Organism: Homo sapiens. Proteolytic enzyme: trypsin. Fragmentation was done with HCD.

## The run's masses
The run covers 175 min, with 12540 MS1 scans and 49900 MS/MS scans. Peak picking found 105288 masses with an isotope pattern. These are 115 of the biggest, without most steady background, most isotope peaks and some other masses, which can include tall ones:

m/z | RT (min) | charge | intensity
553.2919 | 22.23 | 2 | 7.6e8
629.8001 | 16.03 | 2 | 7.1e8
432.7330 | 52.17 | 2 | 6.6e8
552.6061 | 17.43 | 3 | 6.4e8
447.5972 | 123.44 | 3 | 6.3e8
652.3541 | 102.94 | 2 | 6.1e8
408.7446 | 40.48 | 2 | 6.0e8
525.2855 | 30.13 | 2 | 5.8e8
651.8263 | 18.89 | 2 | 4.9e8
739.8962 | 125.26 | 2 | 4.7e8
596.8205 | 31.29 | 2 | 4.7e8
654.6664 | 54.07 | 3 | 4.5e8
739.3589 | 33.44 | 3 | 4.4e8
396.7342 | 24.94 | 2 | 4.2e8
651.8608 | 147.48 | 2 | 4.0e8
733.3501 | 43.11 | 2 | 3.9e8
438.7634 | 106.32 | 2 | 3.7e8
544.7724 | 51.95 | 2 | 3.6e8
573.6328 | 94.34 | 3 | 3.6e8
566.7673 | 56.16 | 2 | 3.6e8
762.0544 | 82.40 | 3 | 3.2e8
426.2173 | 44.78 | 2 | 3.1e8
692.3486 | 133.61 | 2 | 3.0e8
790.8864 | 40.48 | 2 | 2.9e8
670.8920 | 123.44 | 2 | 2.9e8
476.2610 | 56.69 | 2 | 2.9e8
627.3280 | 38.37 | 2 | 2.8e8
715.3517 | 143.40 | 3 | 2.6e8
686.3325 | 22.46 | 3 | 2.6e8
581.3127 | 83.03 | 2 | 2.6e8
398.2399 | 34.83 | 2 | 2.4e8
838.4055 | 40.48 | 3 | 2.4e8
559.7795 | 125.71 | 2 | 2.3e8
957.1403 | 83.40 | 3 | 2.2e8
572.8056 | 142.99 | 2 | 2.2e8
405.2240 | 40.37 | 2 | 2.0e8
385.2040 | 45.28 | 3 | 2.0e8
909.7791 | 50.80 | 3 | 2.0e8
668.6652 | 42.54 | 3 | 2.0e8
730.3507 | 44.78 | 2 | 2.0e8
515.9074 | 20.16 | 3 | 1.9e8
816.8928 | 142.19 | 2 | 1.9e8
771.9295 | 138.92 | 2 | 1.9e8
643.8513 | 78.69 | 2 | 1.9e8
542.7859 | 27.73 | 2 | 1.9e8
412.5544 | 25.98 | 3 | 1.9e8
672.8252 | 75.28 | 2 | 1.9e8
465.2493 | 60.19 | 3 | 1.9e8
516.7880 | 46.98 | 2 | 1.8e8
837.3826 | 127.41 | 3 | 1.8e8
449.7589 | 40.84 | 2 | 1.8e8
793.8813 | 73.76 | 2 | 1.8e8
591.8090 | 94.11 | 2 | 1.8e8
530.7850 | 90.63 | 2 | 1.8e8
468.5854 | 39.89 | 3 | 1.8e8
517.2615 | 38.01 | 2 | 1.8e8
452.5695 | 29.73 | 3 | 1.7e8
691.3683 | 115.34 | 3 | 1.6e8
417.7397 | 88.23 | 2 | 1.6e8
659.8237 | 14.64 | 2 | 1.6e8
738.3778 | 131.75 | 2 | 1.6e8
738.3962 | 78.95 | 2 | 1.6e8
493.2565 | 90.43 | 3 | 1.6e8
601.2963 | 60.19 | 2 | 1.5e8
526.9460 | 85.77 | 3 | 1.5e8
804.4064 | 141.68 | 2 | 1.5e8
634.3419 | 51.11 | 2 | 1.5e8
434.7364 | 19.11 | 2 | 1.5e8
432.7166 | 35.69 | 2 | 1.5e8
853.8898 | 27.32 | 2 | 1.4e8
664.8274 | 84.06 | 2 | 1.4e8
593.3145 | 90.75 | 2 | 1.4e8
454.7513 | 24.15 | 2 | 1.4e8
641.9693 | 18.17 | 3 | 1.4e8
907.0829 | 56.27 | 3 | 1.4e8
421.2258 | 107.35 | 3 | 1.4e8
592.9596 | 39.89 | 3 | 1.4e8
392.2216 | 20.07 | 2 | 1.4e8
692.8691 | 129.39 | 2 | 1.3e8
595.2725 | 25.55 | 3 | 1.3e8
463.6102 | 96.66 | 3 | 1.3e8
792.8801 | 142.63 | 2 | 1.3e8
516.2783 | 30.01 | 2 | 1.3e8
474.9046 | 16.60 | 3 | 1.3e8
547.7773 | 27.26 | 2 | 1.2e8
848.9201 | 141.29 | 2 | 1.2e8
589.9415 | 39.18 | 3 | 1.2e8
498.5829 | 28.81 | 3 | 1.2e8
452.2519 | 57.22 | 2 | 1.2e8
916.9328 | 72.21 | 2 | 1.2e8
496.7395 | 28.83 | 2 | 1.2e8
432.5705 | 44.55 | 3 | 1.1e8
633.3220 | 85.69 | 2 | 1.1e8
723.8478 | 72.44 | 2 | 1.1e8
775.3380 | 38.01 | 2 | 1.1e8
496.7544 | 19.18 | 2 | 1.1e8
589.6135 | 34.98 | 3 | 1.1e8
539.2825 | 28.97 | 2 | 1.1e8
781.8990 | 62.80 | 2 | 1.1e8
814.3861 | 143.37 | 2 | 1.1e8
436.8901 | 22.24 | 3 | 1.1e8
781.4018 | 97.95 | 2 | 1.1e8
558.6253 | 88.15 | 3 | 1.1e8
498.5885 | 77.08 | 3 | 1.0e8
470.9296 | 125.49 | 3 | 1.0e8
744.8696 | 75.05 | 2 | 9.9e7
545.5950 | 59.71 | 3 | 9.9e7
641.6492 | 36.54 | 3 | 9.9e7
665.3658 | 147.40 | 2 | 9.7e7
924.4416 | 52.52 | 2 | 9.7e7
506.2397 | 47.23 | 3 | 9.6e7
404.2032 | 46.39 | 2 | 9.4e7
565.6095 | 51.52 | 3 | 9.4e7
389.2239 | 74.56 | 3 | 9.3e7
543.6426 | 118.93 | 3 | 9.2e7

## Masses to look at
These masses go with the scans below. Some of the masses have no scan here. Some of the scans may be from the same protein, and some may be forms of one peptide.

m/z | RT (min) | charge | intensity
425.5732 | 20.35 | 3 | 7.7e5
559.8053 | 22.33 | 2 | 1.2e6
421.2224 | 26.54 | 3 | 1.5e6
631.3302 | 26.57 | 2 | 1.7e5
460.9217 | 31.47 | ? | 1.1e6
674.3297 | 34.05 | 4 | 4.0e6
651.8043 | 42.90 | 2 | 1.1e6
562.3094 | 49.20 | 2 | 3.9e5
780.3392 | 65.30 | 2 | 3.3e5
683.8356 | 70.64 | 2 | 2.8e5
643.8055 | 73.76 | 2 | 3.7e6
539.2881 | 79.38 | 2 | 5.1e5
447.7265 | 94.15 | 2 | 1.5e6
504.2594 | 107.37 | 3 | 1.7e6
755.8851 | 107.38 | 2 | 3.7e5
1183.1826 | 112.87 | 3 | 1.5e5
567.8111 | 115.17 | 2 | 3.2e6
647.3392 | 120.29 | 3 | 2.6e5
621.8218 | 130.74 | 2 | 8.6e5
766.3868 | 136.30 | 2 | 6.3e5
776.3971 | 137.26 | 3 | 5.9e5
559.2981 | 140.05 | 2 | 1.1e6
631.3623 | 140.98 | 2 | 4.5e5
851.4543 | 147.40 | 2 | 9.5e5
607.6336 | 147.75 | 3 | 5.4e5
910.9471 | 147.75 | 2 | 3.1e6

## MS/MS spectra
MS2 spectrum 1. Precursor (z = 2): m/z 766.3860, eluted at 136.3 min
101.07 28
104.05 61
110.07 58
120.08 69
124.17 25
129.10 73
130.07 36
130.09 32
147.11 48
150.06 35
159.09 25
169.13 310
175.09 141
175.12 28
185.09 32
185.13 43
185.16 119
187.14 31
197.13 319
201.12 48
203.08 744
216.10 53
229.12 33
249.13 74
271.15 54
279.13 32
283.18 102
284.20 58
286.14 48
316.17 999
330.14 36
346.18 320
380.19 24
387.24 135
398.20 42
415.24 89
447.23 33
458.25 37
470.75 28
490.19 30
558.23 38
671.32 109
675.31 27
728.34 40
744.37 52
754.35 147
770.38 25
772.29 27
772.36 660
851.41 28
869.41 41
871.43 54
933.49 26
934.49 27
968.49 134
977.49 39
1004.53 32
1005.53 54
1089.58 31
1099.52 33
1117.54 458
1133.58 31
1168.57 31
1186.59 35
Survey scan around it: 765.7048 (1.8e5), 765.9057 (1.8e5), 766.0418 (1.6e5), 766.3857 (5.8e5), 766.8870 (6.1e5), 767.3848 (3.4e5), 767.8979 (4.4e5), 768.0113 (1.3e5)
Ranked matches:
1. MALVPGKDC[Carbamidomethyl]LTPVM, 0.99
Protein: Leucine--tRNA ligase, mitochondrial (LARS2, Q15031)
What each peak is: 150.06 y1, 249.13 y2, 346.18 y3, 447.23 y4, 1117.54 y10, 203.08 b2, 316.17 b3, 415.24 b4, 1186.59 b11, 1099.52 y10-18, 398.20 b8-17^2, 1168.57 b11-18, 175.09 a2, 387.24 a4, 169.13 VP-28 internal, 185.13 AL internal, 197.13 VP internal, 283.18 PGK internal, 284.20 ALV internal, 490.19 DC[Carbamidomethyl]LT internal, 558.23 PGKDC[Carbamidomethyl] internal, 671.32 PGKDC[Carbamidomethyl]L internal, 104.05 imm. M

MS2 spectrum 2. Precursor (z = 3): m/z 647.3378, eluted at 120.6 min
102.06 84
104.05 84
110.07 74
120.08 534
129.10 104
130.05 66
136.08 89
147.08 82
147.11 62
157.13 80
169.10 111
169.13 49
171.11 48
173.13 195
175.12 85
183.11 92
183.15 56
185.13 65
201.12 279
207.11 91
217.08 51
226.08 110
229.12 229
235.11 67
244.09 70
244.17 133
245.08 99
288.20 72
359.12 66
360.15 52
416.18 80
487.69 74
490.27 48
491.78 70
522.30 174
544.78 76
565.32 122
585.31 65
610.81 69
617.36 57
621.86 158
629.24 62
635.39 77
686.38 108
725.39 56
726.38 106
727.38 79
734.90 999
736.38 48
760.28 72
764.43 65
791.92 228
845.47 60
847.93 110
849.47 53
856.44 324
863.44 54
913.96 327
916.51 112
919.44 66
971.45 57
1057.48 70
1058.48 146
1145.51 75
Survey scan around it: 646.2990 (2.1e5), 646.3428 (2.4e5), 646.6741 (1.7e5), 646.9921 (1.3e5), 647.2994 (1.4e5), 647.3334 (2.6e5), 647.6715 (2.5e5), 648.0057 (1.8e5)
Ranked matches: not identified

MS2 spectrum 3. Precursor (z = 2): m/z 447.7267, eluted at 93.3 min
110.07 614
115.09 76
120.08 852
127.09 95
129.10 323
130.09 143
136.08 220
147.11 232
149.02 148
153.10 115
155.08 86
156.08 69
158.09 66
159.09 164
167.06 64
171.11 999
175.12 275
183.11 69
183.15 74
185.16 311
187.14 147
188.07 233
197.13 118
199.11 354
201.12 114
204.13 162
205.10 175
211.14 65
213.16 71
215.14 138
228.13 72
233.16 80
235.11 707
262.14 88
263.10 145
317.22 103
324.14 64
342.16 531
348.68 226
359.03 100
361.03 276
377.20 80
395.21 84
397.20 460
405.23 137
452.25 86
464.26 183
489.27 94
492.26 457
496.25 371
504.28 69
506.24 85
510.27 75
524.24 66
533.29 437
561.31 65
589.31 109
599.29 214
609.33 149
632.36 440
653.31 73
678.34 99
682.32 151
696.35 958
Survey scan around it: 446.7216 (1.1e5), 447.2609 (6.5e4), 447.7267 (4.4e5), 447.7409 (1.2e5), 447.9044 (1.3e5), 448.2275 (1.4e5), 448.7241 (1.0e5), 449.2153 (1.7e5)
Ranked matches:
1. TPPSGLHW, 0.99
Protein: Polymerase delta-interacting protein 2 (POLDIP2, Q9Y2S7)
What each peak is: 205.10 y1, 342.16 y2, 599.29 y5, 696.35 y6, 348.68 y6^2, 397.20 y7^2, 199.11 b2, 324.14 y2-18, 678.34 y6-18, 171.11 a2, 395.21 SGLH internal, 452.25 PPSGL internal, 492.26 PSGLH internal, 589.31 PPSGLH internal, 110.07 imm. H, 159.09 imm. W

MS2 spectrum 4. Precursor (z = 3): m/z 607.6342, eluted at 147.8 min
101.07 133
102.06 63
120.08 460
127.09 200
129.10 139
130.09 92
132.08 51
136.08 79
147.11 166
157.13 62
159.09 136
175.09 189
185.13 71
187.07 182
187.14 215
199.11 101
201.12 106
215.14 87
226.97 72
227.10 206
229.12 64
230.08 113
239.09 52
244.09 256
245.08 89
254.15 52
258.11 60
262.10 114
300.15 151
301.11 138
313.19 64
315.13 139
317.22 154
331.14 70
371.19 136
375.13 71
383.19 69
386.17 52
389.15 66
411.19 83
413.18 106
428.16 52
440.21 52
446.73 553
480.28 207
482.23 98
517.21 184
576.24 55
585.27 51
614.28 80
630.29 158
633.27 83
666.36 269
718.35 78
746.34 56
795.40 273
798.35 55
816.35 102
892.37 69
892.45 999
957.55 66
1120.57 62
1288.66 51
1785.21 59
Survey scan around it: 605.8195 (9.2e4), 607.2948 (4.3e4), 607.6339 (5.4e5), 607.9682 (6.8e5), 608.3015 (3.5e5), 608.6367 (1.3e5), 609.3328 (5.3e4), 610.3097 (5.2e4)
Ranked matches:
1. AMQDALADLPEWYGIK, 0.99
Protein: Leucine--tRNA ligase, mitochondrial (LARS2, Q15031)
What each peak is: 147.11 y1, 317.22 y3, 480.28 y4, 666.36 y5, 795.40 y6, 892.45 y7, 446.73 y7^2, 1120.57 y9, 331.14 b3, 517.21 b5, 630.29 b6, 816.35 b8, 129.10 y1-18, 130.09 y1-17, 428.16 b4-18, 798.35 b8-18, 175.09 a2, 157.13 AL-28 internal, 185.13 AL internal, 187.07 DA internal, 199.11 PE-28 internal, 201.12 DL-28 internal, 227.10 PE internal, 229.12 DL internal, 244.09 QD internal, 300.15 DAL internal, 315.13 QDA internal, 371.19 DALA internal, 375.13 MQD internal, 413.18 PEW internal, 576.24 PEWY internal, 633.27 PEWYG internal, 746.34 PEWYGI internal, 101.07 imm. Q, 102.06 imm. E, 136.08 imm. Y, 159.09 imm. W

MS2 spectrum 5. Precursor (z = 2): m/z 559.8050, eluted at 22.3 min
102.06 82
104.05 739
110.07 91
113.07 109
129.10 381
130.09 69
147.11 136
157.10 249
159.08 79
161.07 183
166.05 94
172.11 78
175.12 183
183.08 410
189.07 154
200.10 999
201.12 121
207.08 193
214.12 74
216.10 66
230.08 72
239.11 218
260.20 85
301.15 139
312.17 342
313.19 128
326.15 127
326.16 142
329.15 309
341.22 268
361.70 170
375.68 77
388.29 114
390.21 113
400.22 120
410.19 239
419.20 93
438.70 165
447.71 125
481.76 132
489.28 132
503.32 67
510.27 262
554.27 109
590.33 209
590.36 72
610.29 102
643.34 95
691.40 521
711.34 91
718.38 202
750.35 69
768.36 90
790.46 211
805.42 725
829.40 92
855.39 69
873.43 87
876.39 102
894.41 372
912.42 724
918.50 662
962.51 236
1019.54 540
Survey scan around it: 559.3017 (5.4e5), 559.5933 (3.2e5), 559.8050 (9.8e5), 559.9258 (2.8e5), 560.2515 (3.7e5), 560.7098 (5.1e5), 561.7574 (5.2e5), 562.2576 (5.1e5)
Ranked matches:
1. VGGDVTSDKLK, 0.99
Protein: Leucine--tRNA ligase, mitochondrial (LARS2, Q15031)
What each peak is: 147.11 y1, 260.20 y2, 388.29 y3, 503.32 y4, 590.36 y5, 691.40 y6, 790.46 y7, 962.51 y9, 481.76 y9^2, 1019.54 y10, 510.27 y10^2, 157.10 b2, 214.12 b3, 329.15 b4, 130.09 y1-17, 129.10 a2, 301.15 a4, 230.08 GGD internal

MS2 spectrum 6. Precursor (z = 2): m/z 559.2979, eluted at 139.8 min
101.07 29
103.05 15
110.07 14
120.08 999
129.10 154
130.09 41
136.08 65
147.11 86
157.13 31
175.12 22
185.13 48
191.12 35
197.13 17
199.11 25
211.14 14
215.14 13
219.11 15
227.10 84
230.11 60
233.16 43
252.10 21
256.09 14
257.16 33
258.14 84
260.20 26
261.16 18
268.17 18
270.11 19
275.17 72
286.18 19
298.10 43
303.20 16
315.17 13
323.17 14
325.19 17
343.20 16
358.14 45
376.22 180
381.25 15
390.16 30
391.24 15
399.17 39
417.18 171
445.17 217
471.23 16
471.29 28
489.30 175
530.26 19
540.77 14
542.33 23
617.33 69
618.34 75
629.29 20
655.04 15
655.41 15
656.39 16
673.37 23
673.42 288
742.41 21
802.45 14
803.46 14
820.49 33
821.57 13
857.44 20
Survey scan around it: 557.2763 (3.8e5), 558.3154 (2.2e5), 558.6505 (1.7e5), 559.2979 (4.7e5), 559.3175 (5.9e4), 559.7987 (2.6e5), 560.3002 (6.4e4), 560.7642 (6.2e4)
Ranked matches:
1. [Gln->pyro-Glu]-QDAFLALTQK, 0.99
Protein: Leucine--tRNA ligase, mitochondrial (LARS2, Q15031)
What each peak is: 147.11 y1, 275.17 y2, 376.22 y3, 489.30 y4, 673.42 y6, 820.49 y7, 298.10 b3, 445.17 b4, 629.29 b6, 129.10 y1-18, 130.09 y1-17, 257.16 y2-18, 258.14 y2-17, 471.29 y4-18, 542.33 y5-18, 655.41 y6-18, 656.39 y6-17, 803.46 y7-17, 270.11 a3, 417.18 a4, 157.13 LA-28 internal, 185.13 LA internal, 191.12 AF-28 internal, 197.13 LT-18 internal, 215.14 LT internal, 219.11 AF internal, 230.11 TQ internal, 233.16 FL-28 internal, 261.16 FL internal, 268.17 ALT-18 internal, 286.18 ALT internal, 325.19 LTQ-18 internal, 343.20 LTQ internal, 101.07 imm. Q, 120.08 imm. F

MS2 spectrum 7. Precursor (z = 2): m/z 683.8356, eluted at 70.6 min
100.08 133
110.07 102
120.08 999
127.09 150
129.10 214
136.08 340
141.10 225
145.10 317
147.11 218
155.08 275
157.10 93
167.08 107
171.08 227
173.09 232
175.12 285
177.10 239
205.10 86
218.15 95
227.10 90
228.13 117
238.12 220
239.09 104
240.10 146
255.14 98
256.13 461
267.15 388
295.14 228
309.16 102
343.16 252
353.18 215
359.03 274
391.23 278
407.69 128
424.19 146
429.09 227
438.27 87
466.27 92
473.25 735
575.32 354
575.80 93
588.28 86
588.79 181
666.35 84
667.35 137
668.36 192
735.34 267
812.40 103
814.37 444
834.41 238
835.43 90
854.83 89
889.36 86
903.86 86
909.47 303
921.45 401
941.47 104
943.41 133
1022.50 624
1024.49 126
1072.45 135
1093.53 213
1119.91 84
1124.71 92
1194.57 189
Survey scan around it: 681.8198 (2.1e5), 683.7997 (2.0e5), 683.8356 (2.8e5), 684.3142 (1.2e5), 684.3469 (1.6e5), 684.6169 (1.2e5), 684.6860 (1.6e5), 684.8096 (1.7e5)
Ranked matches:
1. ATTATSVC[Carbamidomethyl]PSPFK, 0.99
Protein: Receptor-type tyrosine-protein phosphatase R (PTPRR, Q15256)
What each peak is: 147.11 y1, 391.23 y3, 575.32 y5, 735.34 y6, 834.41 y7, 921.45 y8, 1022.50 y9, 1093.53 y10, 1194.57 y11, 173.09 b2, 129.10 y1-18, 588.79 y11-18^2, 155.08 b2-18, 256.13 b3-18, 145.10 a2, 120.08 imm. F

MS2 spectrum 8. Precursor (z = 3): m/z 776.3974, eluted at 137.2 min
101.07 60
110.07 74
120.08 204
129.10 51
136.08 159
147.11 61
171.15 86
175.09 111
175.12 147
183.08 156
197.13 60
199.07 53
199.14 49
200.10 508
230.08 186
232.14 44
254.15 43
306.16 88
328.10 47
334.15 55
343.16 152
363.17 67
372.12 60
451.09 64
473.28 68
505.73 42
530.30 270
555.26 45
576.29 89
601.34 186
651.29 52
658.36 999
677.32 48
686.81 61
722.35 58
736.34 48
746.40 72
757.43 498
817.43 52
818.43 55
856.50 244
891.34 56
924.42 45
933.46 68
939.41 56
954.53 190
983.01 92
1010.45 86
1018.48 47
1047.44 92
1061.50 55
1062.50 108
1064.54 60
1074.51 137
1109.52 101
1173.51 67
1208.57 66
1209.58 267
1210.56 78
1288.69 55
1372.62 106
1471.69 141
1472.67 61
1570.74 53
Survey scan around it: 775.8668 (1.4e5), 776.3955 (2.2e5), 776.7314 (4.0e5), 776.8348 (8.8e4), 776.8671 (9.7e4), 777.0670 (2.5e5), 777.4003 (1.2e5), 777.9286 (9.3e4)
Ranked matches:
1. AQYPVVDHEFDAVVVGAGGAGLR, 0.99
Protein: Succinate dehydrogenase [ubiquinone] flavoprotein subunit, mitochondrial (SDHA, P31040)
What each peak is: 175.12 y1, 473.28 y5, 530.30 y6, 601.34 y7, 757.43 y9, 856.50 y10, 1288.69 y14, 983.01 y20^2, 1064.54 y21^2, 200.10 b2, 363.17 b3, 658.36 b6, 651.29 b11^2, 1372.62 b12, 686.81 b12^2, 1471.69 b13, 736.34 b13^2, 1570.74 b14, 183.08 b2-17, 171.15 VV-28 internal, 197.13 PV internal, 199.14 VV internal, 677.32 PVVDHE internal, 101.07 imm. Q, 110.07 imm. H, 120.08 imm. F, 136.08 imm. Y

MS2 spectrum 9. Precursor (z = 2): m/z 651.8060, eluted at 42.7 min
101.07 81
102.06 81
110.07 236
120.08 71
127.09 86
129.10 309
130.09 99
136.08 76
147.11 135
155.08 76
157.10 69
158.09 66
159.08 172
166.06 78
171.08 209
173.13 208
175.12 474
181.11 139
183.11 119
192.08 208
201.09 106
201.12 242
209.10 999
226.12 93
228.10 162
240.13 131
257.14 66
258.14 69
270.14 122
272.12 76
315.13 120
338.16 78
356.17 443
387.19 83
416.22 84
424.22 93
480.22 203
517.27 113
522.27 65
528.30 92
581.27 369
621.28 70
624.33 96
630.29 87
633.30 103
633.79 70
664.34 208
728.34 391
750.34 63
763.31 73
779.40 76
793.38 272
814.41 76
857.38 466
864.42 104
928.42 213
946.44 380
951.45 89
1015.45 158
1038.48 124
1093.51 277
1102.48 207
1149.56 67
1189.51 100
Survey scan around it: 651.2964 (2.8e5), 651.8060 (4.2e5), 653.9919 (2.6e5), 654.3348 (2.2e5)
Ranked matches:
1. LSSSAEFTGM[Oxidation]TR, 0.99
Protein: Leucine--tRNA ligase, mitochondrial (LARS2, Q15031)
What each peak is: 175.12 y1, 480.22 y4, 581.27 y5, 728.34 y6, 857.38 y7, 928.42 y8, 1015.45 y9, 1102.48 y10, 1189.51 y11, 201.12 b2, 158.09 y1-17, 416.22 y4-64, 517.27 y5-64, 664.34 y6-64, 793.38 y7-64, 864.42 y8-64, 951.45 y9-64, 1038.48 y10-64, 183.11 b2-18, 270.14 b3-18, 173.13 a2, 102.06 imm. E, 120.08 imm. F

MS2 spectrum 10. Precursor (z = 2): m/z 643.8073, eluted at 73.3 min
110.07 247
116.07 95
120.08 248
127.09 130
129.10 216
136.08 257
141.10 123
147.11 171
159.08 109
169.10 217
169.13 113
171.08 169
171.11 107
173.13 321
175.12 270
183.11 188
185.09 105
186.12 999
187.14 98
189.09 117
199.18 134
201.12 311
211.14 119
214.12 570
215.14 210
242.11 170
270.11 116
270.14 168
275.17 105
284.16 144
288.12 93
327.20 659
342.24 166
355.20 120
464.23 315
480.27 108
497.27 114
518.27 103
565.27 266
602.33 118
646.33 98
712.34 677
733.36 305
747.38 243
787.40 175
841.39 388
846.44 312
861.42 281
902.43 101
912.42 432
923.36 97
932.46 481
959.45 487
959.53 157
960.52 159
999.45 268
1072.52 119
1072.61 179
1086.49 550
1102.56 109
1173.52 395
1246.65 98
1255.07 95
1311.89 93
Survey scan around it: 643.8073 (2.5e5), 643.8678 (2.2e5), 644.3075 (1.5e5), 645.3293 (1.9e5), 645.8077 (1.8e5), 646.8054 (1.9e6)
Relative to scan 9, the neutral mass is about 16.00 Da lighter. Shared peaks include that scan's b2 and y1. Moved by the same mass: that scan's y4 to 464.23, y5 to 565.27, y6 to 712.34, y7 to 841.39, y8 to 912.42.
Ranked matches:
1. LSSSAEFTGMTR, 0.99
Protein: Leucine--tRNA ligase, mitochondrial (LARS2, Q15031)
What each peak is: 175.12 y1, 464.23 y4, 565.27 y5, 712.34 y6, 841.39 y7, 912.42 y8, 999.45 y9, 1086.49 y10, 1173.52 y11, 201.12 b2, 183.11 b2-18, 270.14 b3-18, 173.13 a2, 270.11 SAE-18 internal, 288.12 SAE internal, 120.08 imm. F

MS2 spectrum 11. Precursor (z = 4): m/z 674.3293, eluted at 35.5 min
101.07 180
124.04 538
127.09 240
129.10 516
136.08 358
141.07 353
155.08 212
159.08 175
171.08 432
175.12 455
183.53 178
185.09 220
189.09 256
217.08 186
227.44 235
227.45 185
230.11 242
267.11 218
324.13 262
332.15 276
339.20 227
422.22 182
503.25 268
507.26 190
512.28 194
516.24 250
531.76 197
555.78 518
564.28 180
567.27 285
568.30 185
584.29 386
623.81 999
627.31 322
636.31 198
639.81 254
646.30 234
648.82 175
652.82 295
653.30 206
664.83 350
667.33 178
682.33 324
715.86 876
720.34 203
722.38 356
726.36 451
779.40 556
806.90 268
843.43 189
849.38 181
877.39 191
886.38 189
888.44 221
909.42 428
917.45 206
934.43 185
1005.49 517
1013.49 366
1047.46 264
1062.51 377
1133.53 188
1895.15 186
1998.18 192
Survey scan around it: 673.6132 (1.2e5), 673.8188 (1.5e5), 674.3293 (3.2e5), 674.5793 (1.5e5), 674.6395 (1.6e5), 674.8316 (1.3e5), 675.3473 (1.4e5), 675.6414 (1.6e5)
Ranked matches: not identified

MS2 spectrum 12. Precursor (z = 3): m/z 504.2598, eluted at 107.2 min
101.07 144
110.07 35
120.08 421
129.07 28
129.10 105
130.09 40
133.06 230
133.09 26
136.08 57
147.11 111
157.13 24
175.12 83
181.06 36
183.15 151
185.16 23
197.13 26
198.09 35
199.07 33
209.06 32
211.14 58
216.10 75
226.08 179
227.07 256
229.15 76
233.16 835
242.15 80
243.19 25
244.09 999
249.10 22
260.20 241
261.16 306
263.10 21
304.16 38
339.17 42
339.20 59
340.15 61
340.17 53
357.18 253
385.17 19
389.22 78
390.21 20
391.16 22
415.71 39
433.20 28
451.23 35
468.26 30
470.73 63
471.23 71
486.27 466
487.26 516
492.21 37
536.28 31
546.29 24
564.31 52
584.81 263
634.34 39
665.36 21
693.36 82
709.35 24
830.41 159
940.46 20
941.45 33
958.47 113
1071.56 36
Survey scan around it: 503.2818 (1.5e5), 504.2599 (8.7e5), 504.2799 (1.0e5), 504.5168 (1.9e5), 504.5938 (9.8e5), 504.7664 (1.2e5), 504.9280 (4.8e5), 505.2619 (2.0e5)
Ranked matches:
1. DQVPIQHELFER, 0.99
Protein: Polymerase delta-interacting protein 2 (POLDIP2, Q9Y2S7)
What each peak is: 175.12 y1, 304.16 y2, 451.23 y3, 564.31 y4, 693.36 y5, 830.41 y6, 415.71 y6^2, 958.47 y7, 1071.56 y8, 536.28 y8^2, 584.81 y9^2, 390.21 y9^3, 634.34 y10^2, 244.09 b2, 940.46 y7-18, 941.45 y7-17, 470.73 y7-18^2, 471.23 y7-17^2, 226.08 b2-18, 227.07 b2-17, 216.10 a2, 183.15 PI-28 internal, 197.13 VP internal, 211.14 PI internal, 233.16 LF-28 internal, 242.15 IQ internal, 261.16 LF internal, 339.20 PIQ internal, 101.07 imm. Q, 110.07 imm. H, 120.08 imm. F

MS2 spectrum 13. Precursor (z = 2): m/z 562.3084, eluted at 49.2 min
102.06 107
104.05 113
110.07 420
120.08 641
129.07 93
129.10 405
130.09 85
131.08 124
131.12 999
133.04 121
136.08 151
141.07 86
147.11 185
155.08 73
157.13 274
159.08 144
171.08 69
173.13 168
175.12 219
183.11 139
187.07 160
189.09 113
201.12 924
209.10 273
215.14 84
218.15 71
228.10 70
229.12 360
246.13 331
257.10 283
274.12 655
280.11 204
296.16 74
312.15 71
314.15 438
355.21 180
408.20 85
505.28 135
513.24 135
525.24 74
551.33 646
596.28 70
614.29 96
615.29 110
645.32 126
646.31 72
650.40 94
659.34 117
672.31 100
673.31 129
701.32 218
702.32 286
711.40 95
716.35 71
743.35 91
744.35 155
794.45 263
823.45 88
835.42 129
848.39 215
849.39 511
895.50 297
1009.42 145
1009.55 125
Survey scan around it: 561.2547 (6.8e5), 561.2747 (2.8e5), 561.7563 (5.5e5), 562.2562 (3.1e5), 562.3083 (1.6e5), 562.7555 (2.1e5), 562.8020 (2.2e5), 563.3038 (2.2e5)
Ranked matches:
1. DLTGSVPVHAK, 0.99
Protein: Leucine--tRNA ligase, mitochondrial (LARS2, Q15031)
What each peak is: 147.11 y1, 218.15 y2, 355.21 y3, 551.33 y5, 650.40 y6, 794.45 y8, 895.50 y9, 229.12 b2, 129.10 y1-18, 130.09 y1-17, 312.15 b3-18, 201.12 a2, 110.07 imm. H

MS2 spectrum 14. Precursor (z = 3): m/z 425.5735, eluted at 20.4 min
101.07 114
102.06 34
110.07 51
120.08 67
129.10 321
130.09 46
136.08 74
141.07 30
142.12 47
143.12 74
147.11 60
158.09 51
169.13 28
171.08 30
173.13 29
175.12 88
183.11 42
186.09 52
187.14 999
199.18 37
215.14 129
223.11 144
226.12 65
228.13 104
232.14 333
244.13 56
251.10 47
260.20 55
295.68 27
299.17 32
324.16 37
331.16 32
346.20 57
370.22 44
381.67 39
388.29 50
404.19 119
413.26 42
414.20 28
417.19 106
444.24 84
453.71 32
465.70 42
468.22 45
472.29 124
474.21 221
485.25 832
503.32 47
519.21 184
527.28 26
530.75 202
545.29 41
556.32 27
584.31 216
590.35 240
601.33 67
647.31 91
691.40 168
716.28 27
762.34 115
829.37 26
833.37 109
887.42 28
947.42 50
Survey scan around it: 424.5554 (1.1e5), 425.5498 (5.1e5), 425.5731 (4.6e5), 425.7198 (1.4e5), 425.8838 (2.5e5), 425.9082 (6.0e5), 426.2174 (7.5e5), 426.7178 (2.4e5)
Relative to scan 5, this peptide measures about 156.10 Da heavier. Recurring here: that scan's y1, y2, y3, y4, y5 and y6. Moved by the same mass: that scan's b3 to 370.22 (b4 here), b4 to 485.25 (b5 here).
Ranked matches:
1. RVGGDVTSDKLK, 0.99
Protein: Leucine--tRNA ligase, mitochondrial (LARS2, Q15031)
What each peak is: 147.11 y1, 260.20 y2, 388.29 y3, 503.32 y4, 590.35 y5, 295.68 y5^2, 691.40 y6, 346.20 y6^2, 370.22 b4, 485.25 b5, 584.31 b6, 887.42 b9, 129.10 y1-18, 130.09 y1-17, 444.24 y8-18^2, 120.08 b2-17^2, 468.22 b5-17, 556.32 a6, 331.16 SDK internal
Probable second peptide in the scan: TIINADKDGDGR/3 at m/z 425.55, with 175.12 y1, 215.14 b2, 232.14 y2, 404.19 y4, 519.21 y5, 647.31 y6, 762.34 y7, 833.37 y8, 947.42 y9

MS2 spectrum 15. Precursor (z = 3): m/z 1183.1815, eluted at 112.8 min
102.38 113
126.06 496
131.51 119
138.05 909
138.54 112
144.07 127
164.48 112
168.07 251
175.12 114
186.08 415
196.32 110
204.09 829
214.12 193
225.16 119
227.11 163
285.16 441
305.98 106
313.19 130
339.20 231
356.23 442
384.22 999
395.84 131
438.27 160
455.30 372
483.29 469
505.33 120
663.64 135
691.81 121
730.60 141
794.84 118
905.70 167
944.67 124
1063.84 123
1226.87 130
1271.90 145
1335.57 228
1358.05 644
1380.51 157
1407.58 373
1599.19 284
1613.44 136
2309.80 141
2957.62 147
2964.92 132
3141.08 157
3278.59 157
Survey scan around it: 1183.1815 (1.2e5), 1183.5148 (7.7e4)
Ranked matches: not identified

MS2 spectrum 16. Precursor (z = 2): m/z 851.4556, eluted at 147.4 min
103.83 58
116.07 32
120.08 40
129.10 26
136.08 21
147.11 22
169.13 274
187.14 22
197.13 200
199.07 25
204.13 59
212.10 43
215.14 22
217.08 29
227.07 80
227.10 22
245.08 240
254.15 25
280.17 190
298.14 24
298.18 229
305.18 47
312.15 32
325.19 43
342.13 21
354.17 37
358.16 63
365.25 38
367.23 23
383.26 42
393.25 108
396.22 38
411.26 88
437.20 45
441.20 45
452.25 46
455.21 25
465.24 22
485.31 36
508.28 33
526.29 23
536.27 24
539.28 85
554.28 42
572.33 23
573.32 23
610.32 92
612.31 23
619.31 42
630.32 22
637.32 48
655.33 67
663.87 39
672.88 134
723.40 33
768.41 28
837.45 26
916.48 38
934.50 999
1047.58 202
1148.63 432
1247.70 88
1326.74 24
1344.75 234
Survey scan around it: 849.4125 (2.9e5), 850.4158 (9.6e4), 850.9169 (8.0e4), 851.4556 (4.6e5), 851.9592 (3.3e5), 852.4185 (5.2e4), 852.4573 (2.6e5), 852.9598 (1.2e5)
Ranked matches:
1. EDLPVTLPNIASFTGK, 0.99
Protein: Leucine--tRNA ligase, mitochondrial (LARS2, Q15031)
What each peak is: 147.11 y1, 204.13 y2, 305.18 y3, 452.25 y4, 539.28 y5, 610.32 y6, 723.40 y7, 837.45 y8, 934.50 y9, 1047.58 y10, 1148.63 y11, 1247.70 y12, 1344.75 y13, 672.88 y13^2, 245.08 b2, 358.16 b3, 455.21 b4, 554.28 b5, 655.33 b6, 768.41 b7, 129.10 y1-18, 916.48 y9-18, 1326.74 y13-18, 663.87 y13-18^2, 227.07 b2-18, 437.20 b4-18, 536.27 b5-18, 637.32 b6-18, 217.08 a2, 526.29 a5, 169.13 PV-28 internal, 187.14 TL-28 internal, 197.13 PV internal, 212.10 PN internal, 215.14 TL internal, 280.17 PVT-18 internal, 298.18 PVT internal, 325.19 LPN internal, 396.22 PNIA internal, 411.26 LPVT internal, 630.32 PNIASF internal, 120.08 imm. F

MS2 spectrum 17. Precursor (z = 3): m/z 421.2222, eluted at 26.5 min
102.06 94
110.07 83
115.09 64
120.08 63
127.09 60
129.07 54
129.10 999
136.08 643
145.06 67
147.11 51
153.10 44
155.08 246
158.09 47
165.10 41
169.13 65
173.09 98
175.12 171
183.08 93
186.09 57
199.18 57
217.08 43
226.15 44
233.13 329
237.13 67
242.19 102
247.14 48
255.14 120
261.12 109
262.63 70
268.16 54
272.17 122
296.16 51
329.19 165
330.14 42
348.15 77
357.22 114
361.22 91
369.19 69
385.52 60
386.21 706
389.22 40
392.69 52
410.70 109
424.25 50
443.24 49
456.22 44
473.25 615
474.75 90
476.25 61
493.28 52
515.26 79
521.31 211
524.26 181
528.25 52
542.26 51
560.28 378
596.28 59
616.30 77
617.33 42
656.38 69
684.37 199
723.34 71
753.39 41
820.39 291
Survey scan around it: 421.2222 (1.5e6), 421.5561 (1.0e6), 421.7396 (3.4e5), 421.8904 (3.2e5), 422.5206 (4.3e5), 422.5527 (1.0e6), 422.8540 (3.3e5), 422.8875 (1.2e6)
Ranked matches:
1. EALKPYSSGGPR, 0.99
Protein: Glucose-6-phosphate isomerase (GPI, P06744)
What each peak is: 175.12 y1, 272.17 y2, 329.19 y3, 165.10 y3^2, 386.21 y4, 473.25 y5, 237.13 y5^2, 560.28 y6, 723.34 y7, 820.39 y8, 410.70 y8^2, 474.75 y9^2, 158.09 y1-17, 255.14 y2-17, 369.19 y4-17, 456.22 y5-17, 542.26 y6-18, 183.08 b2-18, 296.16 b3-18, 424.25 b4-18, 521.31 b5-18, 684.37 b6-18, 102.06 a1, 173.09 a2, 127.09 GP-28 internal, 145.06 SG internal, 155.08 GP internal, 226.15 KP internal, 233.13 PY-28 internal, 242.19 LK internal, 261.12 PY internal, 330.14 PYS-18 internal, 348.15 PYS internal, 389.22 KPY internal, 476.25 KPYS internal, 136.08 imm. Y

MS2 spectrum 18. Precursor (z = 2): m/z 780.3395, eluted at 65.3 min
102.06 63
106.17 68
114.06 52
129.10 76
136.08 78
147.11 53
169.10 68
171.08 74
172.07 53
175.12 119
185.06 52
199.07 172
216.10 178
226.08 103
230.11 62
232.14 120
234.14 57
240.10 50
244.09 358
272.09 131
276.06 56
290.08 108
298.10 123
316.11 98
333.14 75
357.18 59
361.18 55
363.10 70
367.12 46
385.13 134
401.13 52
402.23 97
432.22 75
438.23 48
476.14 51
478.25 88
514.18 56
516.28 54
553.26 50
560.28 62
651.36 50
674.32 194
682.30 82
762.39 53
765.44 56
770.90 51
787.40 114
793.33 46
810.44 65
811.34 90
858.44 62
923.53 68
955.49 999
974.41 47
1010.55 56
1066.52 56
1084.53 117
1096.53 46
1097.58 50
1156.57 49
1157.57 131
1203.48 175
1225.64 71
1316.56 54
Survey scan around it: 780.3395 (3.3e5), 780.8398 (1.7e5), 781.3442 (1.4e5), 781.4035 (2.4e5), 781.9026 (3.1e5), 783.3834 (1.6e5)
Ranked matches:
1. [Acetyl]-ASDC[Carbamidomethyl]EPALNQAEGR, 0.99
Protein: Neurochondrin (NCDN, Q9UBB6)
What each peak is: 175.12 y1, 232.14 y2, 361.18 y3, 432.22 y4, 560.28 y5, 674.32 y6, 787.40 y7, 858.44 y8, 955.49 y9, 478.25 y9^2, 1084.53 y10, 114.06 b1, 316.11 b3, 476.14 b4, 1066.52 y10-18, 298.10 b3-18, 363.10 SDC[Carbamidomethyl] internal, 102.06 imm. E

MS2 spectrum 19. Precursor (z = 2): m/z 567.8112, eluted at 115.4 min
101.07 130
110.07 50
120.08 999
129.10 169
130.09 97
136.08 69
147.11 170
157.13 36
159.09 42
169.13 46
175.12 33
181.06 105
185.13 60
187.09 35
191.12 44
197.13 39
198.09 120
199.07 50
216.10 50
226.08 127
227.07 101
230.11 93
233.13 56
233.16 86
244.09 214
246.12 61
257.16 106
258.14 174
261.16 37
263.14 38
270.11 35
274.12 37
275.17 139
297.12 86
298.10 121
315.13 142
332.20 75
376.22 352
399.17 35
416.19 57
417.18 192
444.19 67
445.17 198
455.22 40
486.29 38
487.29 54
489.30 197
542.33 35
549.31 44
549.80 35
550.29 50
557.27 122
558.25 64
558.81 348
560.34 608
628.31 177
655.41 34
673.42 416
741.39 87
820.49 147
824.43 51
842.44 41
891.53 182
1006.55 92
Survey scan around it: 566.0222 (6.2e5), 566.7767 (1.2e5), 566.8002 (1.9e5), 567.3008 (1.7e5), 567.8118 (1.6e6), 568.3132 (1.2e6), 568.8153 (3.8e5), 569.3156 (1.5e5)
Relative to scan 6, the neutral mass is about 17.03 Da heavier. The peaks in common include scan 6's y1, y2, y3, y4, y6 and y7. Moved by the same mass: scan 6's b3 to 315.13.
Ranked matches:
1. QDAFLALTQK, 0.99
Protein: Leucine--tRNA ligase, mitochondrial (LARS2, Q15031)
What each peak is: 147.11 y1, 275.17 y2, 376.22 y3, 489.30 y4, 560.34 y5, 673.42 y6, 820.49 y7, 891.53 y8, 1006.55 y9, 244.09 b2, 315.13 b3, 129.10 y1-18, 130.09 y1-17, 257.16 y2-18, 258.14 y2-17, 542.33 y5-18, 655.41 y6-18, 226.08 b2-18, 227.07 b2-17, 297.12 b3-18, 298.10 b3-17, 444.19 b4-18, 445.17 b4-17, 557.27 b5-18, 558.25 b5-17, 628.31 b6-18, 741.39 b7-18, 842.44 b8-18, 101.07 a1, 216.10 a2, 558.81 precursor-18^2, 157.13 LA-28 internal, 185.13 LA internal, 230.11 TQ internal, 233.16 FL-28 internal, 261.16 FL internal, 332.20 AFL internal, 120.08 imm. F

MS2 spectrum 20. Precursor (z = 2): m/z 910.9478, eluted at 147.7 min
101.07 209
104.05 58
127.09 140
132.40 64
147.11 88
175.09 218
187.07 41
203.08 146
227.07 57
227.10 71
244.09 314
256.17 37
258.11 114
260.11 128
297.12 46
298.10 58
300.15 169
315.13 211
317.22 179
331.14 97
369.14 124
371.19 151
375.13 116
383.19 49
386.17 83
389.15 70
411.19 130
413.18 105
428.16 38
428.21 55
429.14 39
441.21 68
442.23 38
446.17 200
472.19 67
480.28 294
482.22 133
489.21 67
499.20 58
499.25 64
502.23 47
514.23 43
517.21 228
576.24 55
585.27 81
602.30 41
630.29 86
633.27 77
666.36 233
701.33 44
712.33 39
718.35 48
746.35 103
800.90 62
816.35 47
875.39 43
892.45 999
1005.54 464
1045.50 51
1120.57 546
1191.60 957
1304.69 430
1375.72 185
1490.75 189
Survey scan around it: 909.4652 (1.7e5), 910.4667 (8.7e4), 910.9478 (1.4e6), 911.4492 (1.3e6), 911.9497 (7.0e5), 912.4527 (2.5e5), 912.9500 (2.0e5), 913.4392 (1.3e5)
Same neutral mass as scan 4, at another charge and at about the same time. The peaks in common include scan 4's b6, b8, y1, y3, y4, y5, y7 and y9.
Ranked matches:
1. AMQDALADLPEWYGIK, 0.99
Protein: Leucine--tRNA ligase, mitochondrial (LARS2, Q15031)
What each peak is: 147.11 y1, 317.22 y3, 480.28 y4, 666.36 y5, 892.45 y7, 1005.54 y8, 1120.57 y9, 1191.60 y10, 1304.69 y11, 1375.72 y12, 1490.75 y13, 203.08 b2, 331.14 b3, 446.17 b4, 517.21 b5, 630.29 b6, 701.33 b7, 816.35 b8, 800.90 y14-18^2, 428.16 b4-18, 429.14 b4-17, 499.20 b5-18, 175.09 a2, 489.21 a5, 602.30 a6, 187.07 DA internal, 227.10 PE internal, 244.09 QD internal, 256.17 ALA internal, 260.11 MQ internal, 300.15 DAL internal, 315.13 QDA internal, 371.19 DALA internal, 375.13 MQD internal, 413.18 PEW internal, 428.21 QDAL internal, 576.24 PEWY internal, 633.27 PEWYG internal, 746.35 PEWYGI internal, 101.07 imm. Q, 104.05 imm. M

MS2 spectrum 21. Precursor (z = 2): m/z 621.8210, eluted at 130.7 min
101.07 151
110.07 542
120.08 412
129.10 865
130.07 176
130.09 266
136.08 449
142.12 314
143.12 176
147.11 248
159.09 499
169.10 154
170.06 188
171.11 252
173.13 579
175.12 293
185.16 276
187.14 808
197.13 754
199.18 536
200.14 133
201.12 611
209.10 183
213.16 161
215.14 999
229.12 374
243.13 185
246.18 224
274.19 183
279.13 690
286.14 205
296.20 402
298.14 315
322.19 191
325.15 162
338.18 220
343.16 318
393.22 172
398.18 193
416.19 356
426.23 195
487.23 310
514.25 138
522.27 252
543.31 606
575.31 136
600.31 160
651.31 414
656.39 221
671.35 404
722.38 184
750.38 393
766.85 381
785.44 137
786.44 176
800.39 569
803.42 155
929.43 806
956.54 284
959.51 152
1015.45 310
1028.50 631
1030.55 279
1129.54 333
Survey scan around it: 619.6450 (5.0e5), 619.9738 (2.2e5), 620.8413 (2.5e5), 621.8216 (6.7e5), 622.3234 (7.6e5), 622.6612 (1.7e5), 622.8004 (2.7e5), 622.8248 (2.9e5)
Ranked matches:
1. ITVEEALAHPY, 0.99
Protein: Mitogen-activated protein kinase 3 (MAPK3, P27361)
What each peak is: 279.13 y2, 416.19 y3, 487.23 y4, 600.31 y5, 671.35 y6, 800.39 y7, 929.43 y8, 1028.50 y9, 1129.54 y10, 215.14 b2, 398.18 y3-18, 197.13 b2-18, 296.20 b3-18, 187.14 a2, 322.19 LAH internal, 393.22 ALAH internal, 110.07 imm. H, 136.08 imm. Y

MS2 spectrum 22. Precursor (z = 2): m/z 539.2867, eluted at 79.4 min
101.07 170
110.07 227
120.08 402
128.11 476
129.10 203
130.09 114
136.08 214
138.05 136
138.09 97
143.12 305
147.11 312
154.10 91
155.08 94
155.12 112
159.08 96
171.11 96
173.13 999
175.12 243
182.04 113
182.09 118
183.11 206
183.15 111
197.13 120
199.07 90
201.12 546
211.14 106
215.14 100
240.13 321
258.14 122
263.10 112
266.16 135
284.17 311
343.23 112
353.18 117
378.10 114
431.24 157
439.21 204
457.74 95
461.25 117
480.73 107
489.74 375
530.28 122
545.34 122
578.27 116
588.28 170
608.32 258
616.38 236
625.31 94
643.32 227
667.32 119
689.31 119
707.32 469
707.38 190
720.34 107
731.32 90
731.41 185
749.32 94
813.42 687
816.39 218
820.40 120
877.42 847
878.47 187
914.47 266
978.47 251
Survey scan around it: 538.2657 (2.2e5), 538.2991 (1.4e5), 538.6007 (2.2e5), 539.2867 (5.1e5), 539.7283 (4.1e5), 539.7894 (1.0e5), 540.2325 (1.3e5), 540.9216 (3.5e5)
Ranked matches:
1. ELQVFSAQR, 0.90
Protein: Prickle-like protein 1 (PRICKLE1, Q96MT3)
What each peak is: 175.12 y1, 461.25 y4, 608.32 y5, 707.38 y6, 353.18 b3-18, 215.14 a2, 530.28 precursor-18^2, 101.07 imm. Q, 120.08 imm. F

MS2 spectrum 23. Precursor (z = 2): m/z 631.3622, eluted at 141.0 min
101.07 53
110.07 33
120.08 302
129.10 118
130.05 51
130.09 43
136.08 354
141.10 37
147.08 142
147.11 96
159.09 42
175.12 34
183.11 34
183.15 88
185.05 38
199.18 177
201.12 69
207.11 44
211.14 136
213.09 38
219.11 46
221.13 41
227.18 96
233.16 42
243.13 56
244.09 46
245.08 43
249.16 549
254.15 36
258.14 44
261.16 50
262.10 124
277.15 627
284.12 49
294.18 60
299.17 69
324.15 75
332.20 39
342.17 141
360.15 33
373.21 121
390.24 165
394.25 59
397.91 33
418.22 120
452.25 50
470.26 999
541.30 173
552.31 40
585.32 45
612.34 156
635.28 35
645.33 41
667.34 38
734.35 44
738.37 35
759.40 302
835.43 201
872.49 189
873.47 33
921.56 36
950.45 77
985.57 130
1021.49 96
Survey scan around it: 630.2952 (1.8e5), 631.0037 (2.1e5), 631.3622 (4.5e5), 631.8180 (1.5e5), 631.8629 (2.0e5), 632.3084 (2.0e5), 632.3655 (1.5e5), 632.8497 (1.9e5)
Ranked matches:
1. LYILFAAPPEK, 0.99
Protein: Leucine--tRNA ligase, mitochondrial (LARS2, Q15031)
What each peak is: 147.11 y1, 373.21 y3, 470.26 y4, 541.30 y5, 612.34 y6, 759.40 y7, 872.49 y8, 985.57 y9, 277.15 b2, 390.24 b3, 129.10 y1-18, 130.09 y1-17, 258.14 y2-18, 452.25 y4-18, 249.16 a2, 199.18 IL-28 internal, 219.11 FA internal, 227.18 IL internal, 233.16 LF-28 internal, 261.16 LF internal, 324.15 PPE internal, 332.20 LFA internal, 120.08 imm. F, 136.08 imm. Y

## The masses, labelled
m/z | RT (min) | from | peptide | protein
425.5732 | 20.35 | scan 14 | RVGGDVTSDKLK | LARS2
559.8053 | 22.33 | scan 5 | VGGDVTSDKLK | LARS2
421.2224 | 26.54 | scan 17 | EALKPYSSGGPR | GPI
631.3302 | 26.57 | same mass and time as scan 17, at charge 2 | EALKPYSSGGPR | GPI
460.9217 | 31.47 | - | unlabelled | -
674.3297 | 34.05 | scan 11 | unlabelled | -
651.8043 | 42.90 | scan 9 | LSSSAEFTGM[Oxidation]TR | LARS2
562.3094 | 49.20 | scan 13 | DLTGSVPVHAK | LARS2
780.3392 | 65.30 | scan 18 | [Acetyl]-ASDC[Carbamidomethyl]EPALNQAEGR | NCDN
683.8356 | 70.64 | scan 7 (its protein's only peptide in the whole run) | ATTATSVC[Carbamidomethyl]PSPFK | PTPRR (rests on one peptide)
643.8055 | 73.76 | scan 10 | LSSSAEFTGMTR | LARS2
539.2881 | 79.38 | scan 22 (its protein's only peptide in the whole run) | ELQVFSAQR | PRICKLE1 (rests on one peptide)
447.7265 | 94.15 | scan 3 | TPPSGLHW | POLDIP2
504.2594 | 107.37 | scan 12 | DQVPIQHELFER | POLDIP2
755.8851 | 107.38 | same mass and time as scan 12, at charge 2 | DQVPIQHELFER | POLDIP2
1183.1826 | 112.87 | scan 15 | unlabelled | -
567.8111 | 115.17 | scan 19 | QDAFLALTQK | LARS2
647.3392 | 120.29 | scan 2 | unlabelled | -
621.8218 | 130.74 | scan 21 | ITVEEALAHPY | MAPK3
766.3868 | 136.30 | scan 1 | MALVPGKDC[Carbamidomethyl]LTPVM | LARS2
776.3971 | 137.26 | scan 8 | AQYPVVDHEFDAVVVGAGGAGLR | SDHA
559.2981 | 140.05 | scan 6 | [Gln->pyro-Glu]-QDAFLALTQK | LARS2
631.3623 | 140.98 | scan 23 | LYILFAAPPEK | LARS2
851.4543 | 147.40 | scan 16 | EDLPVTLPNIASFTGK | LARS2
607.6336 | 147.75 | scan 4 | AMQDALADLPEWYGIK | LARS2
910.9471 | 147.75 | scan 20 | AMQDALADLPEWYGIK | LARS2

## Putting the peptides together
- Scans 1, 4, 5, 6, 9, 10, 13, 14, 16, 19, 20 and 23: 9 peptides of Leucine--tRNA ligase, mitochondrial (LARS2, Q15031). These scans cover residues 251-266, 333-346, 408-429, 434-445, 475-490, 618-628 and 664-674 of its 903 residues.
- Scans 3 and 12: 2 peptides of Polymerase delta-interacting protein 2 (POLDIP2, Q9Y2S7). These scans cover residues 188-199 and 361-368 of its 368 residues.